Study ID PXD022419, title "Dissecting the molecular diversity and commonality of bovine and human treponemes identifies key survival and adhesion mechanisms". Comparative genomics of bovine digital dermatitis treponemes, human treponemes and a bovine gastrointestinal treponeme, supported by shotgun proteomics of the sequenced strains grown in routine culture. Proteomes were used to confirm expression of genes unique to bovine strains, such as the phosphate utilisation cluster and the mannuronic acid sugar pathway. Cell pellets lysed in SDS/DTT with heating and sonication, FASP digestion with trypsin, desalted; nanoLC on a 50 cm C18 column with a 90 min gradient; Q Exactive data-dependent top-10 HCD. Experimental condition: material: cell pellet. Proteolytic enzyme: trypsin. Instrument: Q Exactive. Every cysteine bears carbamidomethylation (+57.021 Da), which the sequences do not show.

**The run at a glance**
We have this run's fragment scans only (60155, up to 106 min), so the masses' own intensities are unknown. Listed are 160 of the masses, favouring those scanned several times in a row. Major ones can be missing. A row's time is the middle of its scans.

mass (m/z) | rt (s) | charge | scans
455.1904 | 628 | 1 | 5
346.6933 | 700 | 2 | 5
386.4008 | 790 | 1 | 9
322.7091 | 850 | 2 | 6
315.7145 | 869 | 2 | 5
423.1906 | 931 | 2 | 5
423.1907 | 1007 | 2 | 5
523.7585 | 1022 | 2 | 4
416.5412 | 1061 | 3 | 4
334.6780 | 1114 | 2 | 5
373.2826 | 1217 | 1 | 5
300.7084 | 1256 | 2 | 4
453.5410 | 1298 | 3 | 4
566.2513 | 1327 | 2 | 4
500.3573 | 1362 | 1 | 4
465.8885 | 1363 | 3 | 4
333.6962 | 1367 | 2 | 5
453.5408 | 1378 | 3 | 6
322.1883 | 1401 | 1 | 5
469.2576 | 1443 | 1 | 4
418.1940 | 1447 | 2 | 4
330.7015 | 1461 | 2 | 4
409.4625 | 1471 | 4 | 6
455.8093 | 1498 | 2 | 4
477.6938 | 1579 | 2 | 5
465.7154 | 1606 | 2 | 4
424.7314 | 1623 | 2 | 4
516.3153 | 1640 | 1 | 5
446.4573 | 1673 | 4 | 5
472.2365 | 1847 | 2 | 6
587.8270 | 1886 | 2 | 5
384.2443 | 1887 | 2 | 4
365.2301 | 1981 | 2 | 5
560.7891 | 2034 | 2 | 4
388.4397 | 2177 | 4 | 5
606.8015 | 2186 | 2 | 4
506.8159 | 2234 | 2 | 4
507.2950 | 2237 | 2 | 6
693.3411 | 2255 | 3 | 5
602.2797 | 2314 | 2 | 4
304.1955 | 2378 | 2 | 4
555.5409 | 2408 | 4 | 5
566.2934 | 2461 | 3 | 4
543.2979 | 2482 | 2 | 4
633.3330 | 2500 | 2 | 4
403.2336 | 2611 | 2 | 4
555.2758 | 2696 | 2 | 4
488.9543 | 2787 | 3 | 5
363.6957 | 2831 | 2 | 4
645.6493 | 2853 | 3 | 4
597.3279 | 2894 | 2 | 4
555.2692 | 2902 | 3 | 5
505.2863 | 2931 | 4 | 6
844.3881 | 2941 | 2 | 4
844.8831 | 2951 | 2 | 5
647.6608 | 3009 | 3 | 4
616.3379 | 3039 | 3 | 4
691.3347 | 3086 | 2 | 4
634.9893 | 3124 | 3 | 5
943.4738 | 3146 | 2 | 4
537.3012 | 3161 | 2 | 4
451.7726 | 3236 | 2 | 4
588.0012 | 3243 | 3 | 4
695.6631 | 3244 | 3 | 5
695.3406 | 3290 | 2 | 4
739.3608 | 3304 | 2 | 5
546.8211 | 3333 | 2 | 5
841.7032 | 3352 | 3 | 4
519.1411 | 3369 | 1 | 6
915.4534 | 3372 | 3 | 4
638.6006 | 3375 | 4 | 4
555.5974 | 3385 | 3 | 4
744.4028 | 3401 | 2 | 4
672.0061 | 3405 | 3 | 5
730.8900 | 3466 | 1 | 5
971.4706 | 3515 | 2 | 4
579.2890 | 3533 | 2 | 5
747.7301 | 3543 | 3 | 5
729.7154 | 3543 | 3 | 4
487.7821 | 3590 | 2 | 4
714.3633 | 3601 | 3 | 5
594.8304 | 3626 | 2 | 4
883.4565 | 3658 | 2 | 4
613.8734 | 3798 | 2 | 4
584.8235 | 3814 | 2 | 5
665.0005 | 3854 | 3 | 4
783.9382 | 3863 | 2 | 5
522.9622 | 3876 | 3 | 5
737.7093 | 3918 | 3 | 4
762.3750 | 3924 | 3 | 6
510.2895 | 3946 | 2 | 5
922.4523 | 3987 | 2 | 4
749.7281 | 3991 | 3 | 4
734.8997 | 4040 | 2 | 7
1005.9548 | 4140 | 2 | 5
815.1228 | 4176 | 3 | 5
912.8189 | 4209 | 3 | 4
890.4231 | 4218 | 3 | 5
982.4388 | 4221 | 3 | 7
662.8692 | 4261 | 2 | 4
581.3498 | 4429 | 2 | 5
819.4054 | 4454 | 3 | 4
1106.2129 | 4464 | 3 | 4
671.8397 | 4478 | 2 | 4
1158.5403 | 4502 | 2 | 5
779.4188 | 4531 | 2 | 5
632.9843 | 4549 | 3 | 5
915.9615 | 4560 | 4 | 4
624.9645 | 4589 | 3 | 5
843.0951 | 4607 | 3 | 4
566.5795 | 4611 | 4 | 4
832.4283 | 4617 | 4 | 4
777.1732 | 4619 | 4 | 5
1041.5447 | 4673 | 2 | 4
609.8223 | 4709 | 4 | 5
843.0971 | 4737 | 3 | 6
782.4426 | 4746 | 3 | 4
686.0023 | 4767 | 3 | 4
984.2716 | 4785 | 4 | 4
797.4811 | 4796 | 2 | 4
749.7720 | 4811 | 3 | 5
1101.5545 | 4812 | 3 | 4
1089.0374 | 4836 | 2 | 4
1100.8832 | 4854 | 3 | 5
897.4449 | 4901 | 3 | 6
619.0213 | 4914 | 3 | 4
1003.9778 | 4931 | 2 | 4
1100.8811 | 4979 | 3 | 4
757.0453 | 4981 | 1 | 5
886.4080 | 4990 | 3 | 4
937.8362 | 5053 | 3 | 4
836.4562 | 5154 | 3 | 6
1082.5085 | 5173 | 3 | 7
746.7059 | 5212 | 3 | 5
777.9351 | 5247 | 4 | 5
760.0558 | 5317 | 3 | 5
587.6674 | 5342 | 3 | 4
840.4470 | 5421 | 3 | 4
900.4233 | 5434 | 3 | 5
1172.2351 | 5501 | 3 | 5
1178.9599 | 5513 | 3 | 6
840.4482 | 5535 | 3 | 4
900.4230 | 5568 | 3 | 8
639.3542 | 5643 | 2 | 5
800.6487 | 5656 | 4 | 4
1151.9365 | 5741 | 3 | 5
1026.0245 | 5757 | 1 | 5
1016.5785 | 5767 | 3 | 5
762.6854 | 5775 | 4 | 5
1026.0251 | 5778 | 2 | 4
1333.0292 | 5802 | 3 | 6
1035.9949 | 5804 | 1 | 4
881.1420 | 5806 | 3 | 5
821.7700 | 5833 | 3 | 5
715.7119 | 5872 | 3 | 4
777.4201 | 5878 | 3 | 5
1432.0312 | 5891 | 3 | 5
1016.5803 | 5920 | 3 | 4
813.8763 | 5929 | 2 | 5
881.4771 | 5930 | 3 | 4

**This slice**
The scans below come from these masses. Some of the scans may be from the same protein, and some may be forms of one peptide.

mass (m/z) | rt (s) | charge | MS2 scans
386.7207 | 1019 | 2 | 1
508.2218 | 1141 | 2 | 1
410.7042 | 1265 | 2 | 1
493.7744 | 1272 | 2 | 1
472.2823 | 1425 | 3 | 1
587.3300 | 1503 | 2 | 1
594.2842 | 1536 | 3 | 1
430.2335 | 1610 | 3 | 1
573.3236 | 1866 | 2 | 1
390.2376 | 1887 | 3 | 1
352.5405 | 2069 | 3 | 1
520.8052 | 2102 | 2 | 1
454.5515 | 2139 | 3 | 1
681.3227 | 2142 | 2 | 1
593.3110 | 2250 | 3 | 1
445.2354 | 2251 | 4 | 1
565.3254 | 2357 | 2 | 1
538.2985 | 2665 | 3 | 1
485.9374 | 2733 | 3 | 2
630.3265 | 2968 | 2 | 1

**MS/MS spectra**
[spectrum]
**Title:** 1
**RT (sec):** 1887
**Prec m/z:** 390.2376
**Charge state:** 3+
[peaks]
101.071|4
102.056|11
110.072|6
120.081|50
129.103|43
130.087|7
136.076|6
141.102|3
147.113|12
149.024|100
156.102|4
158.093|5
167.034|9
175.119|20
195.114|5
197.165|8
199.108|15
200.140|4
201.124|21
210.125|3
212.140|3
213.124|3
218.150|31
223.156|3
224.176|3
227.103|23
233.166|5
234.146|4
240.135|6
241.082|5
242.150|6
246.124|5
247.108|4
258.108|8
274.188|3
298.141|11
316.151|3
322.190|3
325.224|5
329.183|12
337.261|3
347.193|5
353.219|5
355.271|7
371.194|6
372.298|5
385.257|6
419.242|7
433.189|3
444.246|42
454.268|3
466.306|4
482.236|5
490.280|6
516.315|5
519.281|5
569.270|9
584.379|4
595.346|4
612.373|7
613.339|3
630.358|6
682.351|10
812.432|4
Possible identities: {"KIIQELPEAK": "99%"}
From: Small ribosomal subunit protein uS3 (rpsC, A0A0B7H212, Treponema phagedenis)
Matched peaks:
| m/z | ion |
|---|---|
| 147.113 | y1 |
| 218.150 | y2 |
| 347.193 | y3 |
| 444.246 | y4 |
| 355.271 | b3 |
| 612.373 | b5 |
| 129.103 | y1-H2O |
| 130.087 | y1-NH3 |
| 200.140 | y2-H2O |
| 201.124 | y2-NH3 |
| 329.183 | y3-H2O |
| 224.176 | b2-H2O |
| 337.261 | b3-H2O |
| 466.306 | b4-NH3 |
| 233.166 | b4-H2O++ |
| 595.346 | b5-NH3 |
| 584.379 | a5 |
| 298.141 | PEA internal |
| 371.194 | IQE internal |
| 101.071 | immonium Q |
| 102.056 | immonium E |

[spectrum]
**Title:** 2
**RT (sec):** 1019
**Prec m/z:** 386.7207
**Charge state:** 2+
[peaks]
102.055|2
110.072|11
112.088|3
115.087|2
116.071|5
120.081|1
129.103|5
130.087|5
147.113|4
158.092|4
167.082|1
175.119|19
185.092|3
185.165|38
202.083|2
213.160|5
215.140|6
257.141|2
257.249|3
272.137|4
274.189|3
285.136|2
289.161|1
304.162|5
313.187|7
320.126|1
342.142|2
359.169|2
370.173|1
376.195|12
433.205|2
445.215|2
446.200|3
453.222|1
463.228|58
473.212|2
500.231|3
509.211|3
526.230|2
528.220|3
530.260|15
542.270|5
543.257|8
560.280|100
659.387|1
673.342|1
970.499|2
Possible identities: {"VLPSSNR": "99%"}
From: Large ribosomal subunit protein uL24 (rplX, A0A0B7H208, Treponema phagedenis)
Matched peaks:
| m/z | ion |
|---|---|
| 175.119 | y1 |
| 289.161 | y2 |
| 376.195 | y3 |
| 463.228 | y4 |
| 560.280 | y5 |
| 213.160 | b2 |
| 158.092 | y1-NH3 |
| 272.137 | y2-NH3 |
| 359.169 | y3-NH3 |
| 445.215 | y4-H2O |
| 446.200 | y4-NH3 |
| 542.270 | y5-H2O |
| 543.257 | y5-NH3 |
| 185.165 | a2 |
| 167.082 | PS-H2O internal |
| 185.092 | PS internal |
| 202.083 | SN internal |
| 112.088 | immonium R-NH3 |

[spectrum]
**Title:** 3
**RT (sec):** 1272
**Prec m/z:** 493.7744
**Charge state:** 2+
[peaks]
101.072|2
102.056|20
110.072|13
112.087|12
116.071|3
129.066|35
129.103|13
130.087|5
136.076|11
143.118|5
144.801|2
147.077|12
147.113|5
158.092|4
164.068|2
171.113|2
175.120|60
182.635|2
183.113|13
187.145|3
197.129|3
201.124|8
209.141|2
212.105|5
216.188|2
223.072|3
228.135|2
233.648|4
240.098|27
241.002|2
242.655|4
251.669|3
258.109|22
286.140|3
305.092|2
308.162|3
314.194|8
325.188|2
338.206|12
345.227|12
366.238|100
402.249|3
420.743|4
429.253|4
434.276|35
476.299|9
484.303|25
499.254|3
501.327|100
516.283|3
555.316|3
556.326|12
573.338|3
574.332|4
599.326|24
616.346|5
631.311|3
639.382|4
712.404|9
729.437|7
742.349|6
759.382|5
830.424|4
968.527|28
Possible identities: {"EQIDGIRR": "90%"}
From: Methionine aminopeptidase (map, A0A0B7GVS1, Treponema phagedenis)
Matched peaks:
| m/z | ion |
|---|---|
| 175.120 | y1 |
| 501.327 | y4 |
| 729.437 | y6 |
| 429.253 | y7++ |
| 258.109 | b2 |
| 158.092 | y1-NH3 |
| 314.194 | y2-NH3 |
| 484.303 | y4-NH3 |
| 242.655 | y4-NH3++ |
| 599.326 | y5-NH3 |
| 420.743 | y7-NH3++ |
| 240.098 | b2-H2O |
| 102.056 | a1 |
| 143.118 | GI-CO internal |
| 171.113 | GI internal |
| 286.140 | IDG internal |
| 101.072 | immonium Q |
| 112.087 | immonium R-NH3 |

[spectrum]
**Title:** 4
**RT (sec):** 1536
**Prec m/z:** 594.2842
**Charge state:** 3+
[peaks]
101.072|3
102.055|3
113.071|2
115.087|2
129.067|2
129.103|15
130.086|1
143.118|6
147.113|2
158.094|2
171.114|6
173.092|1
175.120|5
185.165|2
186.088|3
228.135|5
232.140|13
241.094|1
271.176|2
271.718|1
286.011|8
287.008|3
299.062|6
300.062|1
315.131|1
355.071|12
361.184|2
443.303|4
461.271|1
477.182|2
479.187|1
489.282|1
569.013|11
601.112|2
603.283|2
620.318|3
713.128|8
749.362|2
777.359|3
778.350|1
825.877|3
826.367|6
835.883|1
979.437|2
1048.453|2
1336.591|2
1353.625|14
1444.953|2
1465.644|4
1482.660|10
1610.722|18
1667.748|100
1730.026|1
Possible identities: {"LGGAEMSRTEEMKEGR": "99%"}
From: Small ribosomal subunit protein uS3 (rpsC, A0A0B7H212, Treponema phagedenis)
Matched peaks:
| m/z | ion |
|---|---|
| 175.120 | y1 |
| 232.140 | y2 |
| 361.184 | y3 |
| 489.282 | y4 |
| 620.318 | y5 |
| 749.362 | y6 |
| 979.437 | y8 |
| 1353.625 | y11 |
| 1482.660 | y12 |
| 777.359 | y13++ |
| 1610.722 | y14 |
| 1667.748 | y15 |
| 171.114 | b2 |
| 228.135 | b3 |
| 158.094 | y1-NH3 |
| 603.283 | y5-NH3 |
| 1336.591 | y11-NH3 |
| 1465.644 | y12-NH3 |
| 825.877 | y15-NH3++ |
| 143.118 | a2 |
| 101.072 | GA-CO internal |
| 129.067 | GA internal |
| 186.088 | GGA internal |
| 315.131 | GGAE internal |
| 102.055 | immonium E |

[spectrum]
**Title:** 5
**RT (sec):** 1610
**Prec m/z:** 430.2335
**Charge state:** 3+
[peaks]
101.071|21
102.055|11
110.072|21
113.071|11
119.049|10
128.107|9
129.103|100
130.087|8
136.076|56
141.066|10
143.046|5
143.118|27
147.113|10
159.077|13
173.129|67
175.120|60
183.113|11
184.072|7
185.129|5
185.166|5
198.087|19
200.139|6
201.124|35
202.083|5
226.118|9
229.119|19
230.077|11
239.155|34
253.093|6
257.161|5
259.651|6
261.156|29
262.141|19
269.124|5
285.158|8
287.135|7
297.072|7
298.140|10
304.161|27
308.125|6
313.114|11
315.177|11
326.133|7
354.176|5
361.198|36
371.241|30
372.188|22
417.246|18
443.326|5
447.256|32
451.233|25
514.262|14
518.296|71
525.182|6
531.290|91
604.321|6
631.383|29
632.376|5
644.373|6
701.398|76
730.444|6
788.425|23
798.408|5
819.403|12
Possible identities: {"NDTVEVIAGKDK": "90%"}
From: Large ribosomal subunit protein uL24 (rplX, A0A0B7H208, Treponema phagedenis)
Matched peaks:
| m/z | ion |
|---|---|
| 147.113 | y1 |
| 262.141 | y2 |
| 447.256 | y4 |
| 518.296 | y5 |
| 259.651 | y5++ |
| 631.383 | y6 |
| 730.444 | y7 |
| 230.077 | b2 |
| 129.103 | y1-H2O |
| 130.087 | y1-NH3 |
| 313.114 | b3-H2O |
| 202.083 | a2 |
| 102.055 | immonium E |

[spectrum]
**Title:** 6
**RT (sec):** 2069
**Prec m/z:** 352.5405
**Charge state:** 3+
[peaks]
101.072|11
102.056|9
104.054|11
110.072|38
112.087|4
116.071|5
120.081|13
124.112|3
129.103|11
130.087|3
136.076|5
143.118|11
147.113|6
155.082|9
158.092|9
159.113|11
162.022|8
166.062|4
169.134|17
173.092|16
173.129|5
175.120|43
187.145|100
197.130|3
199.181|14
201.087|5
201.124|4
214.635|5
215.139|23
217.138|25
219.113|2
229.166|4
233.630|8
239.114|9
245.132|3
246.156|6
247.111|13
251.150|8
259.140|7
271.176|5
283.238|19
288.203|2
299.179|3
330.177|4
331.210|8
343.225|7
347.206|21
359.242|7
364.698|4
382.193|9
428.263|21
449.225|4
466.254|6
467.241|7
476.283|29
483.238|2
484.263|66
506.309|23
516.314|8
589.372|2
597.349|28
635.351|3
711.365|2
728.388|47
Possible identities: {"ITIMIHTAR": "99%"}
From: Small ribosomal subunit protein uS3 (rpsC, A0A0B7H212, Treponema phagedenis)
Matched peaks:
| m/z | ion |
|---|---|
| 175.120 | y1 |
| 246.156 | y2 |
| 347.206 | y3 |
| 484.263 | y4 |
| 597.349 | y5 |
| 299.179 | y5++ |
| 728.388 | y6 |
| 364.698 | y6++ |
| 215.139 | b2 |
| 158.092 | y1-NH3 |
| 330.177 | y3-NH3 |
| 466.254 | y4-H2O |
| 467.241 | y4-NH3 |
| 233.630 | y4-H2O++ |
| 711.365 | y6-NH3 |
| 197.130 | b2-H2O |
| 187.145 | a2 |
| 155.082 | TA-H2O internal |
| 173.092 | TA internal |
| 217.138 | IM-CO internal |
| 239.114 | HT internal |
| 245.132 | IM internal |
| 251.150 | IH internal |
| 382.193 | MIH internal |
| 483.238 | MIHT internal |
| 104.054 | immonium M |
| 110.072 | immonium H |
| 112.087 | immonium R-NH3 |

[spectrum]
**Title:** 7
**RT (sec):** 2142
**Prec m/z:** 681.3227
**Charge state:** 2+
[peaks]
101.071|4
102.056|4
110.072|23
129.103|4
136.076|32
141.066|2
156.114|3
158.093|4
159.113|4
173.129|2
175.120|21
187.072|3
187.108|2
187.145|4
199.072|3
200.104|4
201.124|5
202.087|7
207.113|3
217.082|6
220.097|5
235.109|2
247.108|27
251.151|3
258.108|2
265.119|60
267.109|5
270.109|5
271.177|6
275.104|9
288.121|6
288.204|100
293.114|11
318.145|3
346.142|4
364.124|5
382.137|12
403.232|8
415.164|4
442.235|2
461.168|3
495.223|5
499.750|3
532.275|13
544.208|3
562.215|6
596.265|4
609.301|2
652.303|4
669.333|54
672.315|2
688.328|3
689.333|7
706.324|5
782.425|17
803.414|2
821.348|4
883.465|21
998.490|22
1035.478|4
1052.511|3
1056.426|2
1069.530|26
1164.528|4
Possible identities: {"EYADTLHEDLR": "99%"}
From: Small ribosomal subunit protein uS3 (rpsC, A0A0B7H212, Treponema phagedenis)
Matched peaks:
| m/z | ion |
|---|---|
| 175.120 | y1 |
| 288.204 | y2 |
| 403.232 | y3 |
| 532.275 | y4 |
| 669.333 | y5 |
| 782.425 | y6 |
| 883.465 | y7 |
| 442.235 | y7++ |
| 998.490 | y8 |
| 499.750 | y8++ |
| 1069.530 | y9 |
| 293.114 | b2 |
| 158.093 | y1-NH3 |
| 271.177 | y2-NH3 |
| 652.303 | y5-NH3 |
| 1052.511 | y9-NH3 |
| 275.104 | b2-H2O |
| 346.142 | b3-H2O |
| 461.168 | b4-H2O |
| 562.215 | b5-H2O |
| 1056.426 | b9-H2O |
| 102.056 | a1 |
| 265.119 | a2 |
| 672.315 | p-H2O++ |
| 187.072 | AD internal |
| 199.072 | DT-H2O internal |
| 207.113 | YA-CO internal |
| 217.082 | DT internal |
| 235.109 | YA internal |
| 251.151 | LH internal |
| 267.109 | HE internal |
| 270.109 | ADT-H2O internal |
| 288.121 | ADT internal |
| 364.124 | HED-H2O internal |
| 382.137 | HED internal |
| 495.223 | LHED internal |
| 110.072 | immonium H |
| 136.076 | immonium Y |
Likely co-fragmented peptide: AQETIDAEEAMR (2+), giving b2 200.104, y6 706.324, y7 821.348, y9 1035.478, y10 1164.528

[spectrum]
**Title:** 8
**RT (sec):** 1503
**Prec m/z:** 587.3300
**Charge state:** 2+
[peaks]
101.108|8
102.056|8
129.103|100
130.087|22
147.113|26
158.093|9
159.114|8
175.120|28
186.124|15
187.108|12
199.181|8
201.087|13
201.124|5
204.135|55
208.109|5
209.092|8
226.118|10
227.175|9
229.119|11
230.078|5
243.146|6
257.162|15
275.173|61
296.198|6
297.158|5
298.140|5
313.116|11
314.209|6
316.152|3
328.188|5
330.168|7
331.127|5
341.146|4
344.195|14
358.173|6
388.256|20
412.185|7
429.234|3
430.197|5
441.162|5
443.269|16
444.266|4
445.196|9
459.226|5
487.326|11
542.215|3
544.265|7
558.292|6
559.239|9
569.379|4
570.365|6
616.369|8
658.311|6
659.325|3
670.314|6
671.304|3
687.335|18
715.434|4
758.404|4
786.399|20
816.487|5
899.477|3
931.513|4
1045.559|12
Possible identities: {"KNDTVEVIAGK": "99%"}
From: Large ribosomal subunit protein uL24 (rplX, A0A0B7H208, Treponema phagedenis)
Matched peaks:
| m/z | ion |
|---|---|
| 147.113 | y1 |
| 204.135 | y2 |
| 275.173 | y3 |
| 388.256 | y4 |
| 487.326 | y5 |
| 616.369 | y6 |
| 715.434 | y7 |
| 816.487 | y8 |
| 931.513 | y9 |
| 1045.559 | y10 |
| 243.146 | b2 |
| 358.173 | b3 |
| 459.226 | b4 |
| 558.292 | b5 |
| 687.335 | b6 |
| 786.399 | b7 |
| 899.477 | b8 |
| 129.103 | y1-H2O |
| 130.087 | y1-NH3 |
| 186.124 | y2-H2O |
| 187.108 | y2-NH3 |
| 257.162 | y3-H2O |
| 226.118 | b2-NH3 |
| 341.146 | b3-NH3 |
| 670.314 | b6-NH3 |
| 101.108 | a1 |
| 758.404 | a7 |
| 201.124 | TV internal |
| 229.119 | VE internal |
| 230.078 | ND internal |
| 298.140 | DTV-H2O internal |
| 313.116 | NDT-H2O internal |
| 316.152 | DTV internal |
| 328.188 | VEV internal |
| 330.168 | TVE internal |
| 331.127 | NDT internal |
| 429.234 | TVEV internal |
| 430.197 | NDTV internal |
| 445.196 | DTVE internal |
| 102.056 | immonium E |

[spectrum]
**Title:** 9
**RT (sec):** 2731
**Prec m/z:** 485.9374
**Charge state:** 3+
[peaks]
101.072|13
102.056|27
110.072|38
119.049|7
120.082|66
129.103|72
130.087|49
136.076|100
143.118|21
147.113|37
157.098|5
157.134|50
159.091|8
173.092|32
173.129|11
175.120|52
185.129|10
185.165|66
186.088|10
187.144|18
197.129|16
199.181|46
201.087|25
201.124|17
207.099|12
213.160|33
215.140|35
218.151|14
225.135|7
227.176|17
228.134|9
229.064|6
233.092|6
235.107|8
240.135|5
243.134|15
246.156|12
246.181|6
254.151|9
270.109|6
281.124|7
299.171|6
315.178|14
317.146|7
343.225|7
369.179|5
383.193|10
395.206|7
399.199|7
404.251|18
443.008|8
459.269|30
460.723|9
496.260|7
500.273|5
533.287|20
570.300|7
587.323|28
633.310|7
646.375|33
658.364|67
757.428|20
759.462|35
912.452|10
Possible identities: {"AELNASLVAQNVAR": "99%"}
From: Small ribosomal subunit protein uS3 (rpsC, A0A0B7H212, Treponema phagedenis)
Matched peaks:
| m/z | ion |
|---|---|
| 175.120 | y1 |
| 246.156 | y2 |
| 459.269 | y4 |
| 587.323 | y5 |
| 658.364 | y6 |
| 757.428 | y7 |
| 201.087 | b2 |
| 570.300 | y5-NH3 |
| 173.092 | a2 |
| 101.072 | immonium Q |
| 102.056 | immonium E |

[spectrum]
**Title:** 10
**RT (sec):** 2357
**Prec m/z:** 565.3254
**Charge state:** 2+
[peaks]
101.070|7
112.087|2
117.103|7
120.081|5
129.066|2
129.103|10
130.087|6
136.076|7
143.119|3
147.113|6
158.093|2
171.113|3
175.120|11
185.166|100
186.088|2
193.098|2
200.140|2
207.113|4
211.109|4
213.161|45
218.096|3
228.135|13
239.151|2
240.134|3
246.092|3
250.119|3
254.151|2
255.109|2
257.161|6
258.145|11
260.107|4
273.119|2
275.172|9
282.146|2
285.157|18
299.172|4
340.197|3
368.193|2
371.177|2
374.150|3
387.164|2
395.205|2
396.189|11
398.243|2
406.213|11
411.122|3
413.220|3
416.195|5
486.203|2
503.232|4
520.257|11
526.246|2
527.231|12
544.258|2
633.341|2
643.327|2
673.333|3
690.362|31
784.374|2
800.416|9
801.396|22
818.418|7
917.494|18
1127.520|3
Possible identities: {"VIVQGLNMQK": "99%"}
From: Large ribosomal subunit protein uL24 (rplX, A0A0B7H208, Treponema phagedenis)
Matched peaks:
| m/z | ion |
|---|---|
| 147.113 | y1 |
| 275.172 | y2 |
| 406.213 | y3 |
| 520.257 | y4 |
| 633.341 | y5 |
| 690.362 | y6 |
| 818.418 | y7 |
| 917.494 | y8 |
| 213.161 | b2 |
| 129.103 | y1-H2O |
| 130.087 | y1-NH3 |
| 257.161 | y2-H2O |
| 258.145 | y2-NH3 |
| 503.232 | y4-NH3 |
| 673.333 | y6-NH3 |
| 801.396 | y7-NH3 |
| 185.166 | a2 |
| 143.119 | GL-CO internal |
| 158.093 | QG-CO internal |
| 171.113 | GL internal |
| 186.088 | QG internal |
| 200.140 | VQ-CO internal |
| 218.096 | NM-CO internal |
| 228.135 | VQ internal |
| 246.092 | NM internal |
| 260.107 | MQ internal |
| 285.157 | VQG internal |
| 299.172 | QGL internal |
| 374.150 | NMQ internal |
| 398.243 | IVQG internal |
| 416.195 | GLNM internal |

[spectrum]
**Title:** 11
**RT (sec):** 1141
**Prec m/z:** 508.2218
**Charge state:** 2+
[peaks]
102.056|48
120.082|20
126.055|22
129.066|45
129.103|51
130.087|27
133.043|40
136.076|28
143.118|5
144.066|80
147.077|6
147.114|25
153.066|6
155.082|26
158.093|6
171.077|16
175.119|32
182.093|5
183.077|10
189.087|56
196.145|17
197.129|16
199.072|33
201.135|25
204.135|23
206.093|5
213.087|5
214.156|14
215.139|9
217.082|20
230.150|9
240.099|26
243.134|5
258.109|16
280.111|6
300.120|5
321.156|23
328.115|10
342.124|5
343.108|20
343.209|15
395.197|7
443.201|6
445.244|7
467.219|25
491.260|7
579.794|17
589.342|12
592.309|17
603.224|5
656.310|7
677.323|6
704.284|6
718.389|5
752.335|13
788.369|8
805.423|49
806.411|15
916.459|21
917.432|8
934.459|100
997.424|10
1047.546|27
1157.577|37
Possible identities: {"QACFNTM(ox)K": "90%"}
From: Small ribosomal subunit protein uS3 (rpsC, A0A0B7H212, Treponema phagedenis)
Matched peaks:
| m/z | ion |
|---|---|
| 147.114 | y1 |
| 395.197 | y3 |
| 656.310 | y5 |
| 129.103 | y1-H2O |
| 130.087 | y1-NH3 |
| 230.150 | y2-CH4SO |
| 445.244 | y4-CH4SO |
| 592.309 | y5-CH4SO |
| 752.335 | y6-CH4SO |
| 182.093 | b2-H2O |
| 183.077 | b2-NH3 |
| 342.124 | b3-H2O |
| 343.108 | b3-NH3 |
| 603.224 | b5-H2O |
| 704.284 | b6-H2O |
| 120.082 | immonium F |
| 133.043 | immonium C(cam) |
Likely co-fragmented peptide: DTEQIESERTQGK (3+), giving y2 204.135, b2 217.082, y5 589.342, y6 718.389, y8 934.459, y9 1047.546

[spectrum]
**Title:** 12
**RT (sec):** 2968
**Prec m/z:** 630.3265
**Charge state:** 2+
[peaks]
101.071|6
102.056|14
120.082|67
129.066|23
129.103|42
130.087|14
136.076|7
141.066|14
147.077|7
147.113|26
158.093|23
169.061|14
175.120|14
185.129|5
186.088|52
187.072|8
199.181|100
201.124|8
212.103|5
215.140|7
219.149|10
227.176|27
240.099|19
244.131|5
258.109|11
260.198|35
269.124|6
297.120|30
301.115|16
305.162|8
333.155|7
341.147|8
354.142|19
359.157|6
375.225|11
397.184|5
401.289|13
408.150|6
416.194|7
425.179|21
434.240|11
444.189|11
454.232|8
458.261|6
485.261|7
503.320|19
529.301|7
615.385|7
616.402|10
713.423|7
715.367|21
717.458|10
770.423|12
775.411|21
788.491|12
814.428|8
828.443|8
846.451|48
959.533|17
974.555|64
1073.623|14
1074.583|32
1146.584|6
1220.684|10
Possible identities: {"NADIACVDIIR": "99%"}
From: Small ribosomal subunit protein uS3 (rpsC, A0A0B7H212, Treponema phagedenis)
Matched peaks:
| m/z | ion |
|---|---|
| 175.120 | y1 |
| 401.289 | y3 |
| 615.385 | y5 |
| 775.411 | y6 |
| 846.451 | y7 |
| 959.533 | y8 |
| 186.088 | b2 |
| 301.115 | b3 |
| 828.443 | y7-H2O |
| 169.061 | b2-NH3 |
| 158.093 | a2 |
Likely co-fragmented peptide: LIEQGGAFVGEATIKDIK (3+), giving y1 147.113, b2 227.176, y2 260.198, y3 375.225, y4 503.320, y5 616.402, y7 788.491, y9 974.555, y10 1073.623, y11 1220.684

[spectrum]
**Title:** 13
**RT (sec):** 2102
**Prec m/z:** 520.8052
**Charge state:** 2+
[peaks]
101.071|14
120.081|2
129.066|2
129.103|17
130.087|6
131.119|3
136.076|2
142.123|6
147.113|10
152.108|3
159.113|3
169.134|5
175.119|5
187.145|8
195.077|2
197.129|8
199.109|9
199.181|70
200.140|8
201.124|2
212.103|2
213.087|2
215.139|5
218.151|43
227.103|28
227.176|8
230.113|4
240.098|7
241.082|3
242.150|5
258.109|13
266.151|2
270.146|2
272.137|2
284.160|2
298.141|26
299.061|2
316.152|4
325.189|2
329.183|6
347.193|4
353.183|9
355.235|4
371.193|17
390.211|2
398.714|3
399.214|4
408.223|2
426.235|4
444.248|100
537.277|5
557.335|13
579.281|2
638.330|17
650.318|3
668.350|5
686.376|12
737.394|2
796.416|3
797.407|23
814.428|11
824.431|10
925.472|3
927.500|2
Against scan 1, this peptide measures about 128.10 Da lighter. Shared peaks include that scan's y1, y2, y3 and y4. Moved by the same mass: that scan's b3 to 227.176 (b2 here).
Possible identities: {"IIQELPEAK": "99%"}
From: Small ribosomal subunit protein uS3 (rpsC, A0A0B7H212, Treponema phagedenis)
Matched peaks:
| m/z | ion |
|---|---|
| 147.113 | y1 |
| 218.151 | y2 |
| 347.193 | y3 |
| 444.248 | y4 |
| 557.335 | y5 |
| 686.376 | y6 |
| 814.428 | y7 |
| 227.176 | b2 |
| 355.235 | b3 |
| 129.103 | y1-H2O |
| 130.087 | y1-NH3 |
| 200.140 | y2-H2O |
| 201.124 | y2-NH3 |
| 329.183 | y3-H2O |
| 426.235 | y4-H2O |
| 796.416 | y7-H2O |
| 797.407 | y7-NH3 |
| 398.714 | y7-H2O++ |
| 199.181 | a2 |
| 199.109 | PE-CO internal |
| 227.103 | PE internal |
| 230.113 | QE-CO internal |
| 240.098 | QE-H2O internal |
| 242.150 | IQ internal |
| 258.109 | QE internal |
| 298.141 | PEA internal |
| 353.183 | IQE-H2O internal |
| 371.193 | IQE internal |
| 101.071 | immonium Q |

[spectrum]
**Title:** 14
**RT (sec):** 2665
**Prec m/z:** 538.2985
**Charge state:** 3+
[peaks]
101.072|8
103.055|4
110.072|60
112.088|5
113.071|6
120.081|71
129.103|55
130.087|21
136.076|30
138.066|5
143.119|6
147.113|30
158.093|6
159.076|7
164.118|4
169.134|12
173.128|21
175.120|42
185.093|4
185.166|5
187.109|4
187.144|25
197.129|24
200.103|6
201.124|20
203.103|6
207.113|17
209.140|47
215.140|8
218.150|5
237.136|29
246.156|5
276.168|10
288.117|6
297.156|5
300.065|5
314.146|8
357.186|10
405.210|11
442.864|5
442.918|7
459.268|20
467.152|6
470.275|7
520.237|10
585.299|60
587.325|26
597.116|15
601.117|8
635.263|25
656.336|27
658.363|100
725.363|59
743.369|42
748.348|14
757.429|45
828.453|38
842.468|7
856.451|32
Relative to scan 9, the neutral mass is about 157.08 Da heavier. The peaks in common include that scan's y1, y2, y4, y5, y6 and y7.
Possible identities: {"RAELN(deam)ASLVAQNVAR": "99%"}
From: Small ribosomal subunit protein uS3 (rpsC, A0A0B7H212, Treponema phagedenis)
Matched peaks:
| m/z | ion |
|---|---|
| 175.120 | y1 |
| 246.156 | y2 |
| 459.268 | y4 |
| 587.325 | y5 |
| 658.363 | y6 |
| 757.429 | y7 |
| 357.186 | b3 |
| 470.275 | b4 |
| 585.299 | b5 |
| 656.336 | b6 |
| 743.369 | b7 |
| 856.451 | b8 |
| 158.093 | y1-NH3 |
| 725.363 | b7-H2O |
| 828.453 | a8 |
| 314.146 | AQN internal |
| 101.072 | immonium Q |
| 112.088 | immonium R-NH3 |

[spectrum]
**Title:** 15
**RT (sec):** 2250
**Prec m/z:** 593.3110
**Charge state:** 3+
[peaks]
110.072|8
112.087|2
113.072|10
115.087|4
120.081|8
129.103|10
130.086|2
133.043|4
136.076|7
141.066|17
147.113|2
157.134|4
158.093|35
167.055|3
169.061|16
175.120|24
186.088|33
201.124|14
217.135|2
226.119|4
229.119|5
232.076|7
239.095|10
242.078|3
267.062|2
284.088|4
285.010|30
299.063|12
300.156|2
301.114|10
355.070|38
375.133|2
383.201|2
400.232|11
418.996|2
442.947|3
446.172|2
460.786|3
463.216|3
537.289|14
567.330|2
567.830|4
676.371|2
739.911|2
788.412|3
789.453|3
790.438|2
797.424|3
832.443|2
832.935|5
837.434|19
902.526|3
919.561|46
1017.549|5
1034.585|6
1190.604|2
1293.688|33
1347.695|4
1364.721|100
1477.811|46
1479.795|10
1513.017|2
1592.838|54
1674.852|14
Relative to scan 12, this peptide measures about 518.27 Da heavier. Recurring here: that scan's b2, b3 and y1. Moved by the same mass: that scan's y3 to 919.561 (y7 here), y6 to 1293.688 (y10 here), y7 to 1364.721 (y11 here), y8 to 1477.811 (y12 here).
Possible identities: {"NADIACVDIIRHPQR": "99%"}
From: Small ribosomal subunit protein uS3 (rpsC, A0A0B7H212, Treponema phagedenis)
Matched peaks:
| m/z | ion |
|---|---|
| 175.120 | y1 |
| 400.232 | y3 |
| 537.289 | y4 |
| 919.561 | y7 |
| 1034.585 | y8 |
| 567.330 | y9++ |
| 1293.688 | y10 |
| 1364.721 | y11 |
| 1477.811 | y12 |
| 1592.838 | y13 |
| 832.443 | y14++ |
| 186.088 | b2 |
| 301.114 | b3 |
| 383.201 | y3-NH3 |
| 676.371 | y5-NH3 |
| 789.453 | y6-NH3 |
| 902.526 | y7-NH3 |
| 1347.695 | y11-NH3 |
| 788.412 | y13-NH3++ |
| 169.061 | b2-NH3 |
| 284.088 | b3-NH3 |
| 158.093 | a2 |
| 201.124 | DI-CO internal |
| 226.119 | PQ internal |
| 229.119 | DI internal |
| 232.076 | AC internal |
| 300.156 | ADI internal |
| 375.133 | CVD internal |
| 446.172 | ACVD internal |
| 110.072 | immonium H |
| 112.087 | immonium R-NH3 |
| 133.043 | immonium C(cam) |

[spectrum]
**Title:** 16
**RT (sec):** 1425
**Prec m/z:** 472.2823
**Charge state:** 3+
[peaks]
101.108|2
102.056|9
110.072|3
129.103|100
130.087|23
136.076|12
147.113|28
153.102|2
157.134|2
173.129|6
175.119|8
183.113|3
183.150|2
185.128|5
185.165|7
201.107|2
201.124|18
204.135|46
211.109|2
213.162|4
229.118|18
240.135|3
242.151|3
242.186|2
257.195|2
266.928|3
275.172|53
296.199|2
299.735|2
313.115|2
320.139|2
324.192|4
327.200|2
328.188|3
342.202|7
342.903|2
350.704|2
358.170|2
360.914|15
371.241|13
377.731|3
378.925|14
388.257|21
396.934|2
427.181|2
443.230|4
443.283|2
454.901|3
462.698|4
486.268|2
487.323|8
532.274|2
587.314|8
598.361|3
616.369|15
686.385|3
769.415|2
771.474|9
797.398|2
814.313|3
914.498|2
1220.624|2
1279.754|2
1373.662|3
Relative to scan 8, this peptide measures about 241.18 Da heavier. Shared peaks include scan 8's y1, y2, y3, y4, y5 and y6.
Possible identities: {"IKKNDTVEVIAGK": "99%"}
From: Large ribosomal subunit protein uL24 (rplX, A0A0B7H208, Treponema phagedenis)
Matched peaks:
| m/z | ion |
|---|---|
| 147.113 | y1 |
| 204.135 | y2 |
| 275.172 | y3 |
| 388.257 | y4 |
| 487.323 | y5 |
| 616.369 | y6 |
| 242.186 | b2 |
| 350.704 | b6++ |
| 129.103 | y1-H2O |
| 130.087 | y1-NH3 |
| 598.361 | y6-H2O |
| 242.151 | IAG internal |
| 324.192 | EVI-H2O internal |
| 328.188 | VEV internal |
| 342.202 | EVI internal |
| 371.241 | KKN internal |
| 486.268 | KKND internal |
| 101.108 | immonium K |
| 102.056 | immonium E |

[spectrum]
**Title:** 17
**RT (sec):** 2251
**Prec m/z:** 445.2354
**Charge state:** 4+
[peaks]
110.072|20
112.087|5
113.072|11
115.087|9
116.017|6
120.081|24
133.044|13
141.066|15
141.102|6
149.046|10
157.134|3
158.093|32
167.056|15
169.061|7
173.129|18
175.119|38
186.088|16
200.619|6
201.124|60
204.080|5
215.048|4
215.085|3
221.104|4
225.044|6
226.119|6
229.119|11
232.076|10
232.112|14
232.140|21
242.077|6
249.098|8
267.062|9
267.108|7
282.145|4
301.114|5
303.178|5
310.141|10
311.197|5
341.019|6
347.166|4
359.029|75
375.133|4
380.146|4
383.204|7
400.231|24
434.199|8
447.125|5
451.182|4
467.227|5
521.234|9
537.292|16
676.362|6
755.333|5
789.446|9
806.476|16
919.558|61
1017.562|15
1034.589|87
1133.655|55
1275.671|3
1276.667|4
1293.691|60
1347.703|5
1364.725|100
The same neutral mass as scan 15, at another charge and at about the same time. The peaks in common include scan 15's b3, y1, y3, y4, y7, y8, y10 and y11.
Possible identities: {"NADIACVDIIRHPQR": "99%"}
From: Small ribosomal subunit protein uS3 (rpsC, A0A0B7H212, Treponema phagedenis)
Matched peaks:
| m/z | ion |
|---|---|
| 175.119 | y1 |
| 303.178 | y2 |
| 400.231 | y3 |
| 200.619 | y3++ |
| 537.292 | y4 |
| 806.476 | y6 |
| 919.558 | y7 |
| 1034.589 | y8 |
| 1133.655 | y9 |
| 1293.691 | y10 |
| 1364.725 | y11 |
| 186.088 | b2 |
| 301.114 | b3 |
| 383.204 | y3-NH3 |
| 676.362 | y5-NH3 |
| 789.446 | y6-NH3 |
| 1017.562 | y8-NH3 |
| 1275.671 | y10-H2O |
| 1276.667 | y10-NH3 |
| 1347.703 | y11-NH3 |
| 169.061 | b2-NH3 |
| 467.227 | b5-H2O |
| 158.093 | a2 |
| 204.080 | AC-CO internal |
| 226.119 | PQ internal |
| 229.119 | DI internal |
| 232.076 | AC internal |
| 375.133 | CVD internal |
| 110.072 | immonium H |
| 112.087 | immonium R-NH3 |
| 133.044 | immonium C(cam) |
Likely co-fragmented peptide: SLEHLSFSSDGR (3+), giving b2 201.124, y2 232.140, y3 347.166, y4 434.199, y5 521.234, y7 755.333

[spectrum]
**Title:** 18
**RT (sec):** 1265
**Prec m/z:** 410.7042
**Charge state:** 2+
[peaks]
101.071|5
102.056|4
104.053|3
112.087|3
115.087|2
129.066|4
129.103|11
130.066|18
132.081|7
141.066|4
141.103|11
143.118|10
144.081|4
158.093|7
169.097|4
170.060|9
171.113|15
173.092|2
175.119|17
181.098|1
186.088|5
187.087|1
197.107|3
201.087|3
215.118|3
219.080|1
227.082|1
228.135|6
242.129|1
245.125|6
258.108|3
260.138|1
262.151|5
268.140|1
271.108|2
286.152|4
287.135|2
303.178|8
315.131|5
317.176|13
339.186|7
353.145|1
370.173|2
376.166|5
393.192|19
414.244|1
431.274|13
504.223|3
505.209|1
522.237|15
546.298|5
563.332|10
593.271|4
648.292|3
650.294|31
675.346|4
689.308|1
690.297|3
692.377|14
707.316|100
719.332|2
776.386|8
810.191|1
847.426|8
Compared with scan 4, this peptide measures about 960.44 Da lighter. The peaks in common include that scan's b2, b3 and y1. Moved by the same mass: that scan's y11 to 393.192 (y3 here), y14 to 650.294 (y6 here), y15 to 707.316 (y7 here).
Possible identities: {"LGGAEMSR": "99%"}
From: Small ribosomal subunit protein uS3 (rpsC, A0A0B7H212, Treponema phagedenis)
Matched peaks:
| m/z | ion |
|---|---|
| 175.119 | y1 |
| 262.151 | y2 |
| 393.192 | y3 |
| 522.237 | y4 |
| 593.271 | y5 |
| 650.294 | y6 |
| 707.316 | y7 |
| 171.113 | b2 |
| 228.135 | b3 |
| 158.093 | y1-NH3 |
| 245.125 | y2-NH3 |
| 376.166 | y3-NH3 |
| 504.223 | y4-H2O |
| 505.209 | y4-NH3 |
| 689.308 | y7-H2O |
| 143.118 | a2 |
| 101.071 | GA-CO internal |
| 129.066 | GA internal |
| 173.092 | AE-CO internal |
| 186.088 | GGA internal |
| 201.087 | AE internal |
| 219.080 | MS internal |
| 258.108 | GAE internal |
| 315.131 | GGAE internal |
| 102.056 | immonium E |
| 104.053 | immonium M |
| 112.087 | immonium R-NH3 |
Likely co-fragmented peptide: WTPATEDQRK (3+), giving y3 431.274, y4 546.298, y5 675.346, y6 776.386, y7 847.426

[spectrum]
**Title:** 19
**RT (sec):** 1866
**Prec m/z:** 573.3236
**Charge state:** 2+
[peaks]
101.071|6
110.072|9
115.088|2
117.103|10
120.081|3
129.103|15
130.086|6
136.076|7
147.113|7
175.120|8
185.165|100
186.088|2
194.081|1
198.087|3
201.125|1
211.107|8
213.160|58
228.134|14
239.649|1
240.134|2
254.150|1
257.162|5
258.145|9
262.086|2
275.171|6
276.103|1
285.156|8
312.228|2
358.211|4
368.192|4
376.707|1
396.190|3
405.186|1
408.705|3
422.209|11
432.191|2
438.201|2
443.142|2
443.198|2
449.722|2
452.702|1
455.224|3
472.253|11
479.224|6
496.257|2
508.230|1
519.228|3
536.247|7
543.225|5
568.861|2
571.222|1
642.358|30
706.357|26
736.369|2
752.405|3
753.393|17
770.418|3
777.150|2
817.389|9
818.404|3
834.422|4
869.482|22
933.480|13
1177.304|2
Against scan 10, this peptide measures about 16.00 Da heavier. Recurring here: that scan's b2, y1 and y2. Moved by the same mass: that scan's y3 to 422.209, y4 to 536.247, y6 to 706.357, y7 to 834.422, y8 to 933.480.
Possible identities: {"VIVQGLNM(ox)QK": "99%"}
From: Large ribosomal subunit protein uL24 (rplX, A0A0B7H208, Treponema phagedenis)
Matched peaks:
| m/z | ion |
|---|---|
| 147.113 | y1 |
| 275.171 | y2 |
| 422.209 | y3 |
| 536.247 | y4 |
| 706.357 | y6 |
| 834.422 | y7 |
| 933.480 | y8 |
| 213.160 | b2 |
| 312.228 | b3 |
| 129.103 | y1-H2O |
| 130.086 | y1-NH3 |
| 257.162 | y2-H2O |
| 258.145 | y2-NH3 |
| 358.211 | y3-CH4SO |
| 405.186 | y3-NH3 |
| 472.253 | y4-CH4SO |
| 519.228 | y4-NH3 |
| 642.358 | y6-CH4SO |
| 770.418 | y7-CH4SO |
| 817.389 | y7-NH3 |
| 869.482 | y8-CH4SO |
| 185.165 | a2 |
| 186.088 | QG internal |
| 228.134 | VQ internal |
| 262.086 | NM(ox) internal |
| 276.103 | M(ox)Q internal |
| 285.156 | VQG internal |
| 432.191 | GLNM(ox) internal |
| 101.071 | immonium Q |

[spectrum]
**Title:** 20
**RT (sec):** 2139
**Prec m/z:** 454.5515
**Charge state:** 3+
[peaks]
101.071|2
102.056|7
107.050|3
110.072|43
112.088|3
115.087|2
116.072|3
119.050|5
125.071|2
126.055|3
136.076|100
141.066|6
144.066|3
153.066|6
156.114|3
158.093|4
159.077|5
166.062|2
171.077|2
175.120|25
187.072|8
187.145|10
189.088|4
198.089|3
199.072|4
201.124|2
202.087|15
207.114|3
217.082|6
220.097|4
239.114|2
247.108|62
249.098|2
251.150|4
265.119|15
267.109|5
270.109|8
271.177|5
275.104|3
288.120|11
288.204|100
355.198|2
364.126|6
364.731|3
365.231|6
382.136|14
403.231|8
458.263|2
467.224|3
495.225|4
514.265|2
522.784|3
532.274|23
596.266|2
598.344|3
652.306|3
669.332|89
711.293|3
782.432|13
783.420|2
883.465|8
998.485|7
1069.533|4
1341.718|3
The same neutral mass as scan 7, at another charge and at about the same time. Recurring here: scan 7's y1, y2, y3, y4, y5, y7, y8 and y9.
Possible identities: {"EYADTLHEDLR": "99%"}
From: Small ribosomal subunit protein uS3 (rpsC, A0A0B7H212, Treponema phagedenis)
Matched peaks:
| m/z | ion |
|---|---|
| 175.120 | y1 |
| 288.204 | y2 |
| 403.231 | y3 |
| 532.274 | y4 |
| 669.332 | y5 |
| 883.465 | y7 |
| 998.485 | y8 |
| 1069.533 | y9 |
| 158.093 | y1-NH3 |
| 271.177 | y2-NH3 |
| 514.265 | y4-H2O |
| 652.306 | y5-NH3 |
| 275.104 | b2-H2O |
| 102.056 | a1 |
| 265.119 | a2 |
| 159.077 | AD-CO internal |
| 187.072 | AD internal |
| 189.088 | DT-CO internal |
| 199.072 | DT-H2O internal |
| 217.082 | DT internal |
| 239.114 | HE-CO internal |
| 249.098 | HE-H2O internal |
| 251.150 | LH internal |
| 267.109 | HE internal |
| 270.109 | ADT-H2O internal |
| 288.120 | ADT internal |
| 364.126 | HED-H2O internal |
| 382.136 | HED internal |
| 467.224 | DTLH internal |
| 110.072 | immonium H |
| 112.088 | immonium R-NH3 |
| 136.076 | immonium Y |

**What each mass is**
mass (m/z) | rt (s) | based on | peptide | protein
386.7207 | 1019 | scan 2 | VLPSSNR | rplX
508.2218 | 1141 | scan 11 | QACFNTM(ox)K | rpsC
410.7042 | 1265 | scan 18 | LGGAEMSR | rpsC
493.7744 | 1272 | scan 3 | EQIDGIRR | map
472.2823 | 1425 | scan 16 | IKKNDTVEVIAGK | rplX
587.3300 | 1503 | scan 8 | KNDTVEVIAGK | rplX
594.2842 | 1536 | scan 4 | LGGAEMSRTEEMKEGR | rpsC
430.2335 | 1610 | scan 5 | NDTVEVIAGKDK | rplX
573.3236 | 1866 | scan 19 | VIVQGLNM(ox)QK | rplX
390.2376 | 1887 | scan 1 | KIIQELPEAK | rpsC
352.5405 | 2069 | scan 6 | ITIMIHTAR | rpsC
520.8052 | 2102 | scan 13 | IIQELPEAK | rpsC
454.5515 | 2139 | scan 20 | EYADTLHEDLR | rpsC
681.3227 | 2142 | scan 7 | EYADTLHEDLR | rpsC
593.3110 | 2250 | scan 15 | NADIACVDIIRHPQR | rpsC
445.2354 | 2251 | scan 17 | NADIACVDIIRHPQR | rpsC
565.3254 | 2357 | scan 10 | VIVQGLNMQK | rplX
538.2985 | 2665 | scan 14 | RAELN(deam)ASLVAQNVAR | rpsC
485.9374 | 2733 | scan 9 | AELNASLVAQNVAR | rpsC
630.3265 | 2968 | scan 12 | NADIACVDIIR | rpsC

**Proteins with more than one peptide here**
- Scans 1, 4, 6, 7, 9, 11, 12, 13, 14, 15, 17, 18 and 20: 11 peptides of Small ribosomal subunit protein uS3 (rpsC, A0A0B7H212, Treponema phagedenis). These scans cover residues 28-38, 41-74, 110-124, 138-145 and 159-174 of its 251 residues.
- Scans 2, 5, 8, 10, 16 and 19: 5 peptides of Large ribosomal subunit protein uL24 (rplX, A0A0B7H208, Treponema phagedenis). These scans cover residues 7-21 and 30-46 of its 103 residues.